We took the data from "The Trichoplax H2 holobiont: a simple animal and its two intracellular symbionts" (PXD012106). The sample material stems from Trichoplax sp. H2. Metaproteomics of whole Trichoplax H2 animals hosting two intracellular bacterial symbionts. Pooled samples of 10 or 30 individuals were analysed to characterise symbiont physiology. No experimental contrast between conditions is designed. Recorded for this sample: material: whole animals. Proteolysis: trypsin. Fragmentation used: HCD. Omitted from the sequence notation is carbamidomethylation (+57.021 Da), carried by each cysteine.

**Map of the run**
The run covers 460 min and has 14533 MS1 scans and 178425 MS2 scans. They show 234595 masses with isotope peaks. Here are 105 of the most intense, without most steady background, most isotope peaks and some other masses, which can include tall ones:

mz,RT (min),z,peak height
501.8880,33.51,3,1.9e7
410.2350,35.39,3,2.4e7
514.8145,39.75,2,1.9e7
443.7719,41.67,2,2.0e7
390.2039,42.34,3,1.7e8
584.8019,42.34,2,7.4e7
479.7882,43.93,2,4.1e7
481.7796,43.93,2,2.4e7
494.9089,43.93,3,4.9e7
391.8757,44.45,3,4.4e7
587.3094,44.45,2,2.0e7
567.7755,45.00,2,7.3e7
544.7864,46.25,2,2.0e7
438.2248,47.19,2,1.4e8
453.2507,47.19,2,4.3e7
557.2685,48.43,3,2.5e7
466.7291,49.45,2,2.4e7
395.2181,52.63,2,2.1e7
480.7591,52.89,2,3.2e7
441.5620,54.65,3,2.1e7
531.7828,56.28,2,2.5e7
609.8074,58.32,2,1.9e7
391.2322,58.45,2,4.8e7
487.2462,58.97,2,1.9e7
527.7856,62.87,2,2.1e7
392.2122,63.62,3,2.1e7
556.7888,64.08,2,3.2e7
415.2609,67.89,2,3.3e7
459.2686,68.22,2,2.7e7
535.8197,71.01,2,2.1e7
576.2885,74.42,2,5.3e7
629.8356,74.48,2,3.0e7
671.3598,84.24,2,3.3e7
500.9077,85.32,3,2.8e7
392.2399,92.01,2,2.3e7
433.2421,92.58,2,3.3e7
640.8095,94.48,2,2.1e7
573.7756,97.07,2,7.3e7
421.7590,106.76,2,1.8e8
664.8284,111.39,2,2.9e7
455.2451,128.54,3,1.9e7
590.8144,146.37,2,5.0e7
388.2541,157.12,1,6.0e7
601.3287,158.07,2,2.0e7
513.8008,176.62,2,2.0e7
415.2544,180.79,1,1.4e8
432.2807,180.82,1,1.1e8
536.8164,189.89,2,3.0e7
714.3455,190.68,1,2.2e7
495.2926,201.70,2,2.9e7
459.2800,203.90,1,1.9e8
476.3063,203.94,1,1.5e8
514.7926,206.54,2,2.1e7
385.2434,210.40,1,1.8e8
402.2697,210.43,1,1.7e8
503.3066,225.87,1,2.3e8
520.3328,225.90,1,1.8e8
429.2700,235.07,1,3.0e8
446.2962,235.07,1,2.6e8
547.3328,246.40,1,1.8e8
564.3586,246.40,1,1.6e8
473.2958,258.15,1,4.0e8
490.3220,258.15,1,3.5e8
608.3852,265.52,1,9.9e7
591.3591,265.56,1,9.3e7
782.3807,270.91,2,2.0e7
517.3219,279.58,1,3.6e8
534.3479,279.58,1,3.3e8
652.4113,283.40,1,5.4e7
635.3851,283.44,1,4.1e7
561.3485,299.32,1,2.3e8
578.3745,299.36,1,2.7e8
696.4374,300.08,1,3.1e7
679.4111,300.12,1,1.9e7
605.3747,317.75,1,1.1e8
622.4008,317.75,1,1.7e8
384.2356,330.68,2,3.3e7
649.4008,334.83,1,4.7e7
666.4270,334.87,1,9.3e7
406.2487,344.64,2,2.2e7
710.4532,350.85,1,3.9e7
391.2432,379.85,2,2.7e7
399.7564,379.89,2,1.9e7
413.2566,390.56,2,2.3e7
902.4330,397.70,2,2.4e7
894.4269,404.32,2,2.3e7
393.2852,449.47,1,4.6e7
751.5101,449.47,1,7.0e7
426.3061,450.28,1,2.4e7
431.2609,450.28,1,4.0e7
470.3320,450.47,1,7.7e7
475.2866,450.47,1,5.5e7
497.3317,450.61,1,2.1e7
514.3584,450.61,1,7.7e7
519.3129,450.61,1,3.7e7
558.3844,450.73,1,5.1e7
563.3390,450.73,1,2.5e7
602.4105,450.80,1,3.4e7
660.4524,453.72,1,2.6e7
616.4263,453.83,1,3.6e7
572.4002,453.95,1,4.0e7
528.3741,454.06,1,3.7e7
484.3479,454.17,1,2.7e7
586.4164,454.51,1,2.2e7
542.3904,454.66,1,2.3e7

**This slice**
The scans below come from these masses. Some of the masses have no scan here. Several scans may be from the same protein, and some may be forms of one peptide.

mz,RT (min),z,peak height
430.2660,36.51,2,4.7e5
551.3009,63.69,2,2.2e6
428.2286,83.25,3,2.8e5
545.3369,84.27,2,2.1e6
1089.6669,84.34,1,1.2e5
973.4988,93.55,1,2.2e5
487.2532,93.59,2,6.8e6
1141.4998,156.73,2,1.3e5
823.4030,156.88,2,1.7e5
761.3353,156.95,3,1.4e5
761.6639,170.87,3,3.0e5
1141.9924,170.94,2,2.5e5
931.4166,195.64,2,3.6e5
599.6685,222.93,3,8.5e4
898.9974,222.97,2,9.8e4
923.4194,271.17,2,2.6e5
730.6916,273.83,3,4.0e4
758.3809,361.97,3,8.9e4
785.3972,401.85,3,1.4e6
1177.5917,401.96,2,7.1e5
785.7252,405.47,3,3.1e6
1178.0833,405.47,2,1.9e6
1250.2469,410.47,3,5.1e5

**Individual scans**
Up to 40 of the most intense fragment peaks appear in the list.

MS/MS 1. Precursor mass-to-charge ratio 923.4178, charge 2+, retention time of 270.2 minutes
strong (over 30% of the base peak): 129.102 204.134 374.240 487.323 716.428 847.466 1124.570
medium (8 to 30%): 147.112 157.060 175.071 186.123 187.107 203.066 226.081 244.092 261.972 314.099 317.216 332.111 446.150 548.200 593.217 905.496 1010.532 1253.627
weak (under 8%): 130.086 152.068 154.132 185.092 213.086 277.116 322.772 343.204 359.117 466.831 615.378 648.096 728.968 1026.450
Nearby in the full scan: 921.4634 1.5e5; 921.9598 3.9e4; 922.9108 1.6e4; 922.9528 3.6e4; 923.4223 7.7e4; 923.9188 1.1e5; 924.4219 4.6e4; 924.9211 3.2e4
What each peak is:
147.112,y1
204.134,y2
317.216,y3
374.240,y4
487.323,y5
615.378,y6
716.428,y7
847.466,y8
1010.532,y9
1124.570,y10
1253.627,y11
203.066,b2
332.111,b3
446.150,b4
593.217,b5
129.102,y1-H2O
130.086,y1-NH3
186.123,y2-H2O
187.107,y2-NH3
314.099,b3-H2O
175.071,a2
226.081,int(EN-H2O)
244.092,int(EN)
277.116,int(FE)
359.117,int(DEN)
Interpretation: SDENFENYMTQIGIGK (0.99)

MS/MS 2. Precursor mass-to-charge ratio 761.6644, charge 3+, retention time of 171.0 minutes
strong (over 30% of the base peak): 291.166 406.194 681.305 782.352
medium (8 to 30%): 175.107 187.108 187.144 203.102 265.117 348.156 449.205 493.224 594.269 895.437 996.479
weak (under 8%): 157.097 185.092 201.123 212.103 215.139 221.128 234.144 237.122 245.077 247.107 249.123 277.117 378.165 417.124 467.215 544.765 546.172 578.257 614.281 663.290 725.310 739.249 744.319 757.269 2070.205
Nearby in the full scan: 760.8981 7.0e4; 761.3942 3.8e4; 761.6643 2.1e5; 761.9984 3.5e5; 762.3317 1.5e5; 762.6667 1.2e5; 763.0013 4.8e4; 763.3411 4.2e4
What each peak is:
234.144,y2
291.166,y3
406.194,y4
493.224,y5
594.269,y6
681.305,y7
782.352,y8
895.437,y9
996.479,y10
203.102,b2
467.215,b4
614.281,b5
663.290,y7-H2O
185.092,b2-H2O
348.156,b3-H2O
449.205,b4-H2O
725.310,b6-H2O
175.107,a2
187.144,int(TL-CO)
215.139,int(TL)
221.128,int(TF-CO)
237.122,int(TY-CO)
245.077,int(DE)
247.107,int(TY-H2O)
249.123,int(TF)
265.117,int(TY)
277.117,int(FE)
378.165,int(TFE)
417.124,int(EGDD)
Interpretation: TTYTFEGDDEQTLTSTSN(+0.98)GSK (0.99)

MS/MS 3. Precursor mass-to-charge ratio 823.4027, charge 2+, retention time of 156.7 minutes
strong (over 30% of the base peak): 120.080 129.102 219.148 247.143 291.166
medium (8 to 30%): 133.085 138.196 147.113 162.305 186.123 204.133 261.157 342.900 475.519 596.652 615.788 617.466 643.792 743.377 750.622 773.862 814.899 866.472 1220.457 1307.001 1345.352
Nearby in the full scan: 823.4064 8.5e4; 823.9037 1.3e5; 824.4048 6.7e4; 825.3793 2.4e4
What each peak is: none
Interpretation: unknown

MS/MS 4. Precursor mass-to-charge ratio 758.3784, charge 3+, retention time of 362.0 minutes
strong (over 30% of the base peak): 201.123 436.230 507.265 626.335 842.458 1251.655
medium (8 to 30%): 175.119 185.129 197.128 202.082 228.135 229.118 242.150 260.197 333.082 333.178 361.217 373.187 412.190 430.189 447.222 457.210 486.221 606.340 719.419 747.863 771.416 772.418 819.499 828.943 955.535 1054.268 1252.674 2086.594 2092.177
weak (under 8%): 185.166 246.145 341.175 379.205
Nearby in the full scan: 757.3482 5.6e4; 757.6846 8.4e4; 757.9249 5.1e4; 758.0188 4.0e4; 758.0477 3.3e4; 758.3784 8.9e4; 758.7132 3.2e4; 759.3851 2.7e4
What each peak is: none
Interpretation: no confident match

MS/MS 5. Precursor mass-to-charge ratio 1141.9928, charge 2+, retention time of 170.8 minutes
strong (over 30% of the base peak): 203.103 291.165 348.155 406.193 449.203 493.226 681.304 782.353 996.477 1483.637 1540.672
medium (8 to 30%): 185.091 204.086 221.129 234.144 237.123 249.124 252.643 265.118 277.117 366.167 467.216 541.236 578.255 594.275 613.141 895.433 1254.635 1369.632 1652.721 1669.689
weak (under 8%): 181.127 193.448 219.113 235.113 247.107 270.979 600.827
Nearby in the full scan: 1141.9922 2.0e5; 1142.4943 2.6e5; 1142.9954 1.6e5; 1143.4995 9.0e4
The same neutral mass as scan 2, in a different charge state and at about the same time. The peaks in common include scan 2's y3, y4, y5, y6, y7, y8, y9 and y10.
What each peak is:
234.144,y2
291.165,y3
406.193,y4
493.226,y5
594.275,y6
681.304,y7
782.353,y8
895.433,y9
996.477,y10
1483.637,y14
1540.672,y15
1669.689,y16
203.103,b2
366.167,b3
467.216,b4
185.091,b2-H2O
348.155,b3-H2O
449.203,b4-H2O
221.129,int(TF-CO)
237.123,int(TY-CO)
247.107,int(TY-H2O)
249.124,int(TF)
265.118,int(TY)
277.117,int(FE)
Interpretation: TTYTFEGDDEQTLTSTSN(+0.98)GSK (0.99)

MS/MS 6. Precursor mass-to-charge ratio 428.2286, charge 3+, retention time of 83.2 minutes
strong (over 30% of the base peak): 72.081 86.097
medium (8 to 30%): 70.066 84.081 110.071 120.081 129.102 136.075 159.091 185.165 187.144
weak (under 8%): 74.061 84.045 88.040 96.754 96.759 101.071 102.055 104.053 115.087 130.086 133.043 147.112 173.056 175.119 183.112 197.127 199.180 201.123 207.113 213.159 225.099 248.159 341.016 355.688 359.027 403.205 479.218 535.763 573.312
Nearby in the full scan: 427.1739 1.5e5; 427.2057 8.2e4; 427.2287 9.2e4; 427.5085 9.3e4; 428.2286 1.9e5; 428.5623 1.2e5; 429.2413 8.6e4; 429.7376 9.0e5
What each peak is:
175.119,y1
403.205,y4
479.218,y9 2+
535.763,y10 2+
213.159,b2
573.312,b5
355.688,b6 2+
185.165,a2
225.099,int(SH)
72.081,immonium V
86.097,immonium L/I
110.071,immonium H
133.043,immonium C(cam)
Interpretation: VLICSHGLGGNR (0.99)

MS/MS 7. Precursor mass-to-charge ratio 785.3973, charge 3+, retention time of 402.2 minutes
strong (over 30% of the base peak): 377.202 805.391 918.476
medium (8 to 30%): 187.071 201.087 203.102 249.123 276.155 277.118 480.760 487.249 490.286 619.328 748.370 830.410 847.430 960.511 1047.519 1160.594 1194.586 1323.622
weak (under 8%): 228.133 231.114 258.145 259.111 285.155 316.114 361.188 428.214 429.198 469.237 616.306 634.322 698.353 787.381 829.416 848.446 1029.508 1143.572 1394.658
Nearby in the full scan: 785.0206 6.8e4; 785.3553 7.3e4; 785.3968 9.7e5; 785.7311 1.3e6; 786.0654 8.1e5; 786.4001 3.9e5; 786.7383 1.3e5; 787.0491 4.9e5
What each peak is:
276.155,y2
377.202,y3
490.286,y4
619.328,y5
748.370,y6
805.391,y7
918.476,y8
1047.519,y9
1194.586,y10
1323.622,y11
1394.658,y12
203.102,b2
487.249,b5
634.322,b6
847.430,b8
960.511,b9
1160.594,b11
258.145,y2-H2O
787.381,y7-H2O
1029.508,y9-H2O
469.237,b5-H2O
616.306,b6-H2O
829.416,b8-H2O
830.410,b8-NH3
1143.572,b11-NH3
187.071,int(GE)
201.087,int(AE)
228.133,int(NL)
249.123,int(EF-CO)
277.118,int(EF)
285.155,int(NGL)
316.114,int(GEE)
361.188,int(FVN)
428.214,int(NLAE)
429.198,int(ELGE)
Interpretation: TTNGLFVNLAEFELGEELTEK (0.99)

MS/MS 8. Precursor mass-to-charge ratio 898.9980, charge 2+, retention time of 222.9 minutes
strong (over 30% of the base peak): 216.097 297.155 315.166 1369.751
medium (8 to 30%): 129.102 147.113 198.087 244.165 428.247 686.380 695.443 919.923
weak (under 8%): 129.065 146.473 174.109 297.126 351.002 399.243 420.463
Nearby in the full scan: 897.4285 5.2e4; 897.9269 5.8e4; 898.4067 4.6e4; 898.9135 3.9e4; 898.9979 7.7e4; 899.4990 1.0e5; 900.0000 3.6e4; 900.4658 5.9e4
What each peak is:
147.113,y1
244.165,y2
695.443,y6
1369.751,y12
216.097,b2
315.166,b3
428.247,b4
129.102,y1-H2O
198.087,b2-H2O
297.155,b3-H2O
Interpretation: NTVIPTYQNAPLIQPK (0.90)

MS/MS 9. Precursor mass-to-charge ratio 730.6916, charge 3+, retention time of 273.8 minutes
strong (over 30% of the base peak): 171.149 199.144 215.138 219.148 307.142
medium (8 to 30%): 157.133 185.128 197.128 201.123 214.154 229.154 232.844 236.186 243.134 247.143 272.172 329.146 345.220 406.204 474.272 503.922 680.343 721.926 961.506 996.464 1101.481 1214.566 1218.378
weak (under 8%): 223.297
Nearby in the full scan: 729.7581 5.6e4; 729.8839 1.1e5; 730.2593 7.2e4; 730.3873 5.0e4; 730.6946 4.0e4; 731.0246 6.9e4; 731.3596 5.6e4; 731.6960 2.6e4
What each peak is:
307.142,y2
680.343,y11 2+
996.464,y17 2+
199.144,b2
171.149,a2
Interpretation: VVEGSEMVHTLTICDIVCK (0.60)

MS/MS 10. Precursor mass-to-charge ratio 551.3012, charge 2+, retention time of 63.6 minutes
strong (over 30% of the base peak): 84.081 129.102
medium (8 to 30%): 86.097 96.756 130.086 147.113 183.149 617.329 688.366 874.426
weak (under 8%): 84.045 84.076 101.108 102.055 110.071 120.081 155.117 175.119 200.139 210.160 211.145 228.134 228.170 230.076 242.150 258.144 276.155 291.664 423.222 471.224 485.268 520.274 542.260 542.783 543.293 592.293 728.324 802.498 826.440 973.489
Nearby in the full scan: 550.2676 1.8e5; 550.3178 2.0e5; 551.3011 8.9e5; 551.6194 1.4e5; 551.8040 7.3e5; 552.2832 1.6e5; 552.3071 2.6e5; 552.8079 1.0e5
What each peak is:
147.113,y1
276.155,y2
423.222,y3
520.274,y4
617.329,y5
688.366,y6
874.426,y8
973.489,y9
228.170,b2
485.268,b5
291.664,b6 2+
826.440,b8
129.102,y1-H2O
130.086,y1-NH3
258.144,y2-H2O
210.160,b2-H2O
211.145,b2-NH3
101.108,a1
542.783,precursor-NH3 2+
471.224,int(PPFE)
84.045,immonium E-H2O
84.081,immonium K-NH3
102.055,immonium E
120.081,immonium F
Interpretation: KVGEAPPFEK (0.99)

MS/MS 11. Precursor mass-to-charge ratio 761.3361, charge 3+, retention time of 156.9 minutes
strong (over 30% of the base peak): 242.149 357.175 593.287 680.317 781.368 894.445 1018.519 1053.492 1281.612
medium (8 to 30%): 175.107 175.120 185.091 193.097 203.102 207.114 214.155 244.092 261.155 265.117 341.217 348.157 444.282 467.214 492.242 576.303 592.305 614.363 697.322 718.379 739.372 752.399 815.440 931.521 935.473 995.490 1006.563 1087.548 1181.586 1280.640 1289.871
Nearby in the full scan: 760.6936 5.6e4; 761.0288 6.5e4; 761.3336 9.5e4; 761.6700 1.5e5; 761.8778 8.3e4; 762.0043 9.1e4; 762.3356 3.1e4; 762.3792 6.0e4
Compared with scan 5, this peptide measures about 0.98 Da lighter. Recurring here: that scan's b2 and b4. Moved by the same mass: scan 5's y5 to 492.242, y6 to 593.287, y7 to 680.317, y8 to 781.368, y9 to 894.445.
What each peak is:
492.242,y5
593.287,y6
680.317,y7
781.368,y8
894.445,y9
995.490,y10
203.102,b2
467.214,b4
185.091,b2-H2O
348.157,b3-H2O
175.107,a2
Interpretation: TTYTFEGDDEQTLTSTSNGSK (0.90)
Likely interfering peptide: LQDIGQEFGTTTGR [z=2] - y1 175.120, b2 242.149, b3 357.175, y6 592.305, y7 739.372, y10 1053.492, y12 1281.612

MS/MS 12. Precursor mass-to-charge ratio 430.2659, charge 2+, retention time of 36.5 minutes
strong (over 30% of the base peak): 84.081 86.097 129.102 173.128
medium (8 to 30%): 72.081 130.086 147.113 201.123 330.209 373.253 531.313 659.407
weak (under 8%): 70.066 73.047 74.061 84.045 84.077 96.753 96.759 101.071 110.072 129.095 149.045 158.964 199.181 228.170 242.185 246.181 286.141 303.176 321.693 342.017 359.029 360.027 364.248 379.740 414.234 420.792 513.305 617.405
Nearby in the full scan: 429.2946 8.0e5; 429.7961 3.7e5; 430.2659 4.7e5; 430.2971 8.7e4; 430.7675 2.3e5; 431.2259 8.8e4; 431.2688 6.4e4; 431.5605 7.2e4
What each peak is:
147.113,y1
246.181,y2
531.313,y5
659.407,y6
330.209,y6 2+
379.740,y7 2+
201.123,b2
129.102,y1-H2O
130.086,y1-NH3
228.170,y2-H2O
513.305,y5-H2O
321.693,y6-NH3 2+
74.061,a1
173.128,a2
286.141,int(GEV)
414.234,int(VKGE)
72.081,immonium V
84.045,immonium E-H2O
84.081,immonium K-NH3
Interpretation: TVKGEVVK (0.99)

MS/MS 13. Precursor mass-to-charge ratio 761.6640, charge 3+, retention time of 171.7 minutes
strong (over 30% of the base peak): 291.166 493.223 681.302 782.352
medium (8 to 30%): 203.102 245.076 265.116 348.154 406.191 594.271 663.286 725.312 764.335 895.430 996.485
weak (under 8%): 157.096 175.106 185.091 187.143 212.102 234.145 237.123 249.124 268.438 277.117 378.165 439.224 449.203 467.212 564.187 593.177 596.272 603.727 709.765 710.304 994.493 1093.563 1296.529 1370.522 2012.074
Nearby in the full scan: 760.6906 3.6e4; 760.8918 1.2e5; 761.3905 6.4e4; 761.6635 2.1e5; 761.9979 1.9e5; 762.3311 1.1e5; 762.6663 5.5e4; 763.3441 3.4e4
Same neutral mass as scan 5, in a different charge state. The peaks in common include that scan's y3, y4, y5, y6, y7, y8, y9 and y10.
What each peak is:
234.145,y2
291.166,y3
406.191,y4
493.223,y5
594.271,y6
681.302,y7
782.352,y8
895.430,y9
996.485,y10
203.102,b2
467.212,b4
663.286,y7-H2O
764.335,y8-H2O
185.091,b2-H2O
348.154,b3-H2O
449.203,b4-H2O
596.272,b5-H2O
725.312,b6-H2O
1370.522,b12-H2O
175.106,a2
237.123,int(TY-CO)
245.076,int(DE)
249.124,int(TF)
265.116,int(TY)
277.117,int(FE)
378.165,int(TFE)
Interpretation: TTYTFEGDDEQTLTSTSN(+0.98)GSK (0.99)

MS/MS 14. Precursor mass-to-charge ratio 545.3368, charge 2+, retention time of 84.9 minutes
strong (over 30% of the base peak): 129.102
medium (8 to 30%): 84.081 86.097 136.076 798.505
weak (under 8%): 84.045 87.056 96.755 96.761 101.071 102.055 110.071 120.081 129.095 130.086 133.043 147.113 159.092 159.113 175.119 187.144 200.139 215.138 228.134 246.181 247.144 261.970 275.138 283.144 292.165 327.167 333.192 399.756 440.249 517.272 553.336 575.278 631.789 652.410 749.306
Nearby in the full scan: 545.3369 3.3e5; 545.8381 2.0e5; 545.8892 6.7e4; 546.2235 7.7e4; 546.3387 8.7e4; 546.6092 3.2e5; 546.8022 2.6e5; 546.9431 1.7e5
What each peak is:
147.113,y1
246.181,y2
798.505,y7
399.756,y7 2+
292.165,b2
129.102,y1-H2O
130.086,y1-NH3
275.138,b2-NH3
327.167,int(PTQ)
440.249,int(PTQI)
553.336,int(PTQII)
84.045,immonium Q-NH3
84.081,immonium K-NH3
86.097,immonium L/I
101.071,immonium Q
136.076,immonium Y
Interpretation: YKPTQIIVK (0.90)

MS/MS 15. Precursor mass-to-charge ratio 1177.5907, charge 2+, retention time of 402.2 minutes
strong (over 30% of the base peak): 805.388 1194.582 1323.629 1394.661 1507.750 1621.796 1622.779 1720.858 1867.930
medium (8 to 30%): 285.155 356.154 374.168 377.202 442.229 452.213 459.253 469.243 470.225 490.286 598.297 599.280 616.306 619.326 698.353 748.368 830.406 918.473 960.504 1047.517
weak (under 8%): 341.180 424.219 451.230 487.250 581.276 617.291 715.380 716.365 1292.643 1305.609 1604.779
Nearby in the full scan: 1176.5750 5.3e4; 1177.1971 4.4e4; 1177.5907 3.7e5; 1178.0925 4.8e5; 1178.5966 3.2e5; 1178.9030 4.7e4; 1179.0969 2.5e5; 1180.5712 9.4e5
The same neutral mass as scan 7, in a different charge state and at about the same time. The peaks in common include scan 7's y5, y6, y7, y8, y9, y10, y11 and y12.
What each peak is:
377.202,y3
490.286,y4
619.326,y5
748.368,y6
805.388,y7
918.473,y8
1047.517,y9
1194.582,y10
1323.629,y11
1394.661,y12
1507.750,y13
1621.796,y14
1720.858,y15
1867.930,y16
374.168,b4
487.250,b5
960.504,b9
1305.609,y11-H2O
1604.779,y14-NH3
356.154,b4-H2O
469.243,b5-H2O
470.225,b5-NH3
616.306,b6-H2O
617.291,b6-NH3
715.380,b7-H2O
716.365,b7-NH3
830.406,b8-NH3
459.253,a5
285.155,int(NGL)
Interpretation: TTNGLFVNLAEFELGEELTEK (0.99)

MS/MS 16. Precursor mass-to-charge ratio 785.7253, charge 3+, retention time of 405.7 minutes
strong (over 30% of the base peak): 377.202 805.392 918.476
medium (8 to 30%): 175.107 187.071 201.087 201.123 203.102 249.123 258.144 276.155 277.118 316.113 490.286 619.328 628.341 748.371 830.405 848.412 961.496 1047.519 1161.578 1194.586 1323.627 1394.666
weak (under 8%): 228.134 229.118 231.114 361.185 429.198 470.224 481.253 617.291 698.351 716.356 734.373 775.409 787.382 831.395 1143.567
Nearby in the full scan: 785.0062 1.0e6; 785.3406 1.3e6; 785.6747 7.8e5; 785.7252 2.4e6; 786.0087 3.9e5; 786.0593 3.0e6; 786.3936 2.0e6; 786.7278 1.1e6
Relative to scan 7, this peptide measures about 0.98 Da heavier. The peaks in common include scan 7's y5, y6, y7, y8, y9, y10, y11 and y12. Shifted by that mass: that scan's b8 to 848.412, b9 to 961.496, b11 to 1161.578.
What each peak is:
276.155,y2
377.202,y3
490.286,y4
619.328,y5
748.371,y6
805.392,y7
918.476,y8
1047.519,y9
1194.586,y10
1323.627,y11
1394.666,y12
203.102,b2
734.373,b7
848.412,b8
961.496,b9
1161.578,b11
258.144,y2-H2O
787.382,y7-H2O
470.224,b5-H2O
617.291,b6-H2O
716.356,b7-H2O
830.405,b8-H2O
1143.567,b11-H2O
175.107,a2
187.071,int(GE)
201.087,int(AE)
228.134,int(NL)
249.123,int(EF-CO)
277.118,int(EF)
316.113,int(GEE)
361.185,int(FVN)
429.198,int(ELGE)
Interpretation: TTN(+0.98)GLFVNLAEFELGEELTEK (0.95)

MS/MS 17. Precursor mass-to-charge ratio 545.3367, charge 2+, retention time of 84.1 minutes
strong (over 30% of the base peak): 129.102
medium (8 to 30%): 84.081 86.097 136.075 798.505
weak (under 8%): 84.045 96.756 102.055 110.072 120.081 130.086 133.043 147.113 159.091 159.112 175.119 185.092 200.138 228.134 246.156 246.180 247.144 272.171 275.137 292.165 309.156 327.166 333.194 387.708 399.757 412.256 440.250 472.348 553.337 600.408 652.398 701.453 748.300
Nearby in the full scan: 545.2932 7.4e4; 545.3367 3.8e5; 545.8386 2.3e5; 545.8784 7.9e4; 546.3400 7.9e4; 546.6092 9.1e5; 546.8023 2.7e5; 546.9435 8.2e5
Same precursor as scan 14. The peaks in common include scan 14's b2, y1, y2, y7 and y7 2+.
What each peak is:
147.113,y1
246.180,y2
472.348,y4
600.408,y5
701.453,y6
798.505,y7
399.757,y7 2+
292.165,b2
129.102,y1-H2O
130.086,y1-NH3
275.137,b2-NH3
309.156,int(PTQ-H2O)
327.166,int(PTQ)
440.250,int(PTQI)
553.337,int(PTQII)
652.398,int(PTQIIV)
84.045,immonium Q-NH3
84.081,immonium K-NH3
86.097,immonium L/I
136.075,immonium Y
Interpretation: YKPTQIIVK (0.99)

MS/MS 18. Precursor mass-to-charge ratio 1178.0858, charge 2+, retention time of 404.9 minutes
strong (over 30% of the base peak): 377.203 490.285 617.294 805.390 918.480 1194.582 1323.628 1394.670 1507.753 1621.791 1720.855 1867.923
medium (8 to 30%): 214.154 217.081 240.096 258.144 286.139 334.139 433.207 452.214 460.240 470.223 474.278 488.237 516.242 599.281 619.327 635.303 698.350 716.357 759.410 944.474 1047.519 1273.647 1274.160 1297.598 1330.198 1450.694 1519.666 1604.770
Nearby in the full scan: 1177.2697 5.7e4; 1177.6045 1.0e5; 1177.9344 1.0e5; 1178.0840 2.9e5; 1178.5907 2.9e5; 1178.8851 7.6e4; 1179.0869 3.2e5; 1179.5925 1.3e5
The same neutral mass as scan 16, in a different charge state. Shared peaks include scan 16's y4, y5, y7, y8, y9, y10, y11 and y12.
What each peak is:
377.203,y3
490.285,y4
619.327,y5
805.390,y7
918.480,y8
1047.519,y9
1194.582,y10
1323.628,y11
1394.670,y12
1507.753,y13
1621.791,y14
1720.855,y15
1867.923,y16
488.237,b5
635.303,b6
258.144,y2-H2O
1604.770,y14-NH3
470.223,b5-H2O
617.294,b6-H2O
716.357,b7-H2O
944.474,b9-NH3
460.240,a5
217.081,int(TN(+0.98))
286.139,int(N(+0.98)GL)
433.207,int(N(+0.98)GLF)
Interpretation: TTN(+0.98)GLFVNLAEFELGEELTEK (0.95)

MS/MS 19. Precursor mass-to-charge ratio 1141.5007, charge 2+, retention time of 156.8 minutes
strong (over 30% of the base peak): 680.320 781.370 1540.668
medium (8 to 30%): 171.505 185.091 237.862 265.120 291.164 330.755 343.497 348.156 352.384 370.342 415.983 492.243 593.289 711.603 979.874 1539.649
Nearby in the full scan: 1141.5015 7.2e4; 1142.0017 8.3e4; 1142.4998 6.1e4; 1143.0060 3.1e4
Same neutral mass as scan 11, at another charge and at about the same time. Recurring here: scan 11's y5, y6, y7 and y8.
What each peak is:
291.164,y3
492.243,y5
593.289,y6
680.320,y7
781.370,y8
1539.649,y15
185.091,b2-H2O
348.156,b3-H2O
265.120,int(TY)
Interpretation: TTYTFEGDDEQTLTSTSNGSK (0.90)

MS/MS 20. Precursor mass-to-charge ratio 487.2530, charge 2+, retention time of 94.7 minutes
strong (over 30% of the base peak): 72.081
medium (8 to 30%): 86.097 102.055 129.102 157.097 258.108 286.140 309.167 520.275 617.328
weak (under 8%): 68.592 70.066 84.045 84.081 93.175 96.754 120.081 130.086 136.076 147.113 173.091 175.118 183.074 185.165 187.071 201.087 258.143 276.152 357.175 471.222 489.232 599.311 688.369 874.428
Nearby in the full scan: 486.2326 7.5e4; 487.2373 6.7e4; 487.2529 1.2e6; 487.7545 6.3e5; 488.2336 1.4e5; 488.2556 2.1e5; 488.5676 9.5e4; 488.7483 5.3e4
Compared with scan 10, the neutral mass is about 128.10 Da lighter. Shared peaks include that scan's y1, y2, y4, y5, y6 and y8. Shifted by that mass: that scan's b5 to 357.175 (b4 here).
What each peak is:
147.113,y1
276.152,y2
520.275,y4
617.328,y5
309.167,y5 2+
688.369,y6
874.428,y8
157.097,b2
286.140,b3
357.175,b4
130.086,y1-NH3
599.311,y5-H2O
129.102,a2
258.143,a3
173.091,int(EA-CO)
183.074,int(EA-H2O)
187.071,int(GE)
201.087,int(EA)
258.108,int(GEA)
471.222,int(PPFE)
70.066,immonium P
72.081,immonium V
84.045,immonium E-H2O
84.081,immonium K-NH3
102.055,immonium E
120.081,immonium F
Interpretation: VGEAPPFEK (0.99)

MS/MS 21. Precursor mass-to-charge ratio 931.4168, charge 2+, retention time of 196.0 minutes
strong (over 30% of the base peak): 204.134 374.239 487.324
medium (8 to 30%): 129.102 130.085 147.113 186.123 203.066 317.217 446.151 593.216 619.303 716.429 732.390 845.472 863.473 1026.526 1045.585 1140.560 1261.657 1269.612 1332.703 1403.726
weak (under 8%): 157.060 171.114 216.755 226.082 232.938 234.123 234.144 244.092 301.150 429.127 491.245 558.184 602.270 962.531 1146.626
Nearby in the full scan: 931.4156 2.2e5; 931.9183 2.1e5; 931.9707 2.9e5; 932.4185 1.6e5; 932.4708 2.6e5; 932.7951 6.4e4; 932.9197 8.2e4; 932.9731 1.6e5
Against scan 1, this peptide measures about 16.00 Da heavier. The peaks in common include scan 1's b4, b5, y1, y2, y3, y4, y5 and y7. Shifted by that mass: scan 1's y9 to 1026.526, y10 to 1140.560, y11 to 1269.612.
What each peak is:
147.113,y1
204.134,y2
317.217,y3
374.239,y4
487.324,y5
716.429,y7
1026.526,y9
1140.560,y10
1269.612,y11
203.066,b2
446.151,b4
593.216,b5
129.102,y1-H2O
130.085,y1-NH3
186.123,y2-H2O
962.531,y9-CH4SO
429.127,b4-NH3
171.114,int(IG)
226.082,int(EN-H2O)
244.092,int(EN)
Interpretation: SDENFENYM(+15.99)TQIGIGK (0.99)

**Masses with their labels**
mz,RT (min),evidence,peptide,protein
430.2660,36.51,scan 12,TVKGEVVK,Uncharacterized protein (B3S4H4)
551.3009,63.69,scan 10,KVGEAPPFEK,Uncharacterized protein (B3S4H4)
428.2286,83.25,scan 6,VLICSHGLGGNR,1-alkyl-2-acetylglycerophosphocholine esterase (B3S294)
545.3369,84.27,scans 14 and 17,YKPTQIIVK,Uncharacterized protein (B3S4H4)
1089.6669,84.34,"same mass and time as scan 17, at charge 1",YKPTQIIVK,Uncharacterized protein (B3S4H4)
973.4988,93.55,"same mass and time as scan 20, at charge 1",VGEAPPFEK,Uncharacterized protein (B3S4H4)
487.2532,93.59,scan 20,VGEAPPFEK,Uncharacterized protein (B3S4H4)
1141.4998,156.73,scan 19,TTYTFEGDDEQTLTSTSNGSK,Uncharacterized protein (B3S4H4)
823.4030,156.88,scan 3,no label,-
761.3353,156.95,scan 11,TTYTFEGDDEQTLTSTSNGSK,Uncharacterized protein (B3S4H4)
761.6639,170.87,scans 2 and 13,TTYTFEGDDEQTLTSTSN(+0.98)GSK,Uncharacterized protein (B3S4H4)
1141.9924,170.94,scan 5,TTYTFEGDDEQTLTSTSN(+0.98)GSK,Uncharacterized protein (B3S4H4)
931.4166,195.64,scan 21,SDENFENYM(+15.99)TQIGIGK,Uncharacterized protein (B3S4H4)
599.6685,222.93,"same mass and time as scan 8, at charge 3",NTVIPTYQNAPLIQPK,1-alkyl-2-acetylglycerophosphocholine esterase (B3S294)
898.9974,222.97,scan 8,NTVIPTYQNAPLIQPK,1-alkyl-2-acetylglycerophosphocholine esterase (B3S294)
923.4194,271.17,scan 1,SDENFENYMTQIGIGK,Uncharacterized protein (B3S4H4)
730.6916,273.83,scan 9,VVEGSEMVHTLTICDIVCK (uncertain),"Uncharacterized protein (B3S4H4), if the peptide is right"
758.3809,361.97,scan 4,no label,-
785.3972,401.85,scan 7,TTNGLFVNLAEFELGEELTEK,Uncharacterized protein (B3S4H4)
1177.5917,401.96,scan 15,TTNGLFVNLAEFELGEELTEK,Uncharacterized protein (B3S4H4)
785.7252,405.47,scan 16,TTN(+0.98)GLFVNLAEFELGEELTEK,Uncharacterized protein (B3S4H4)
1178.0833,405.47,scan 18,TTN(+0.98)GLFVNLAEFELGEELTEK,Uncharacterized protein (B3S4H4)
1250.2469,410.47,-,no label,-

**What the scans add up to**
- Scans 1, 2, 5, 7, 10, 11, 12, 13, 14, 15, 16, 17, 18, 19, 20 and 21: 7 peptides of Uncharacterized protein (TRIADDRAFT_59086, B3S4H4, Trichoplax adhaerens). These scans cover residues 15-30, 39-47, 56-105 and 137-146 of its 173 residues. Scan 9 may belong here too.
- Scans 6 and 8: 2 peptides of 1-alkyl-2-acetylglycerophosphocholine esterase (TRIADDRAFT_58423, B3S294, Trichoplax adhaerens). These scans cover residues 54-69 and 84-95 of its 353 residues.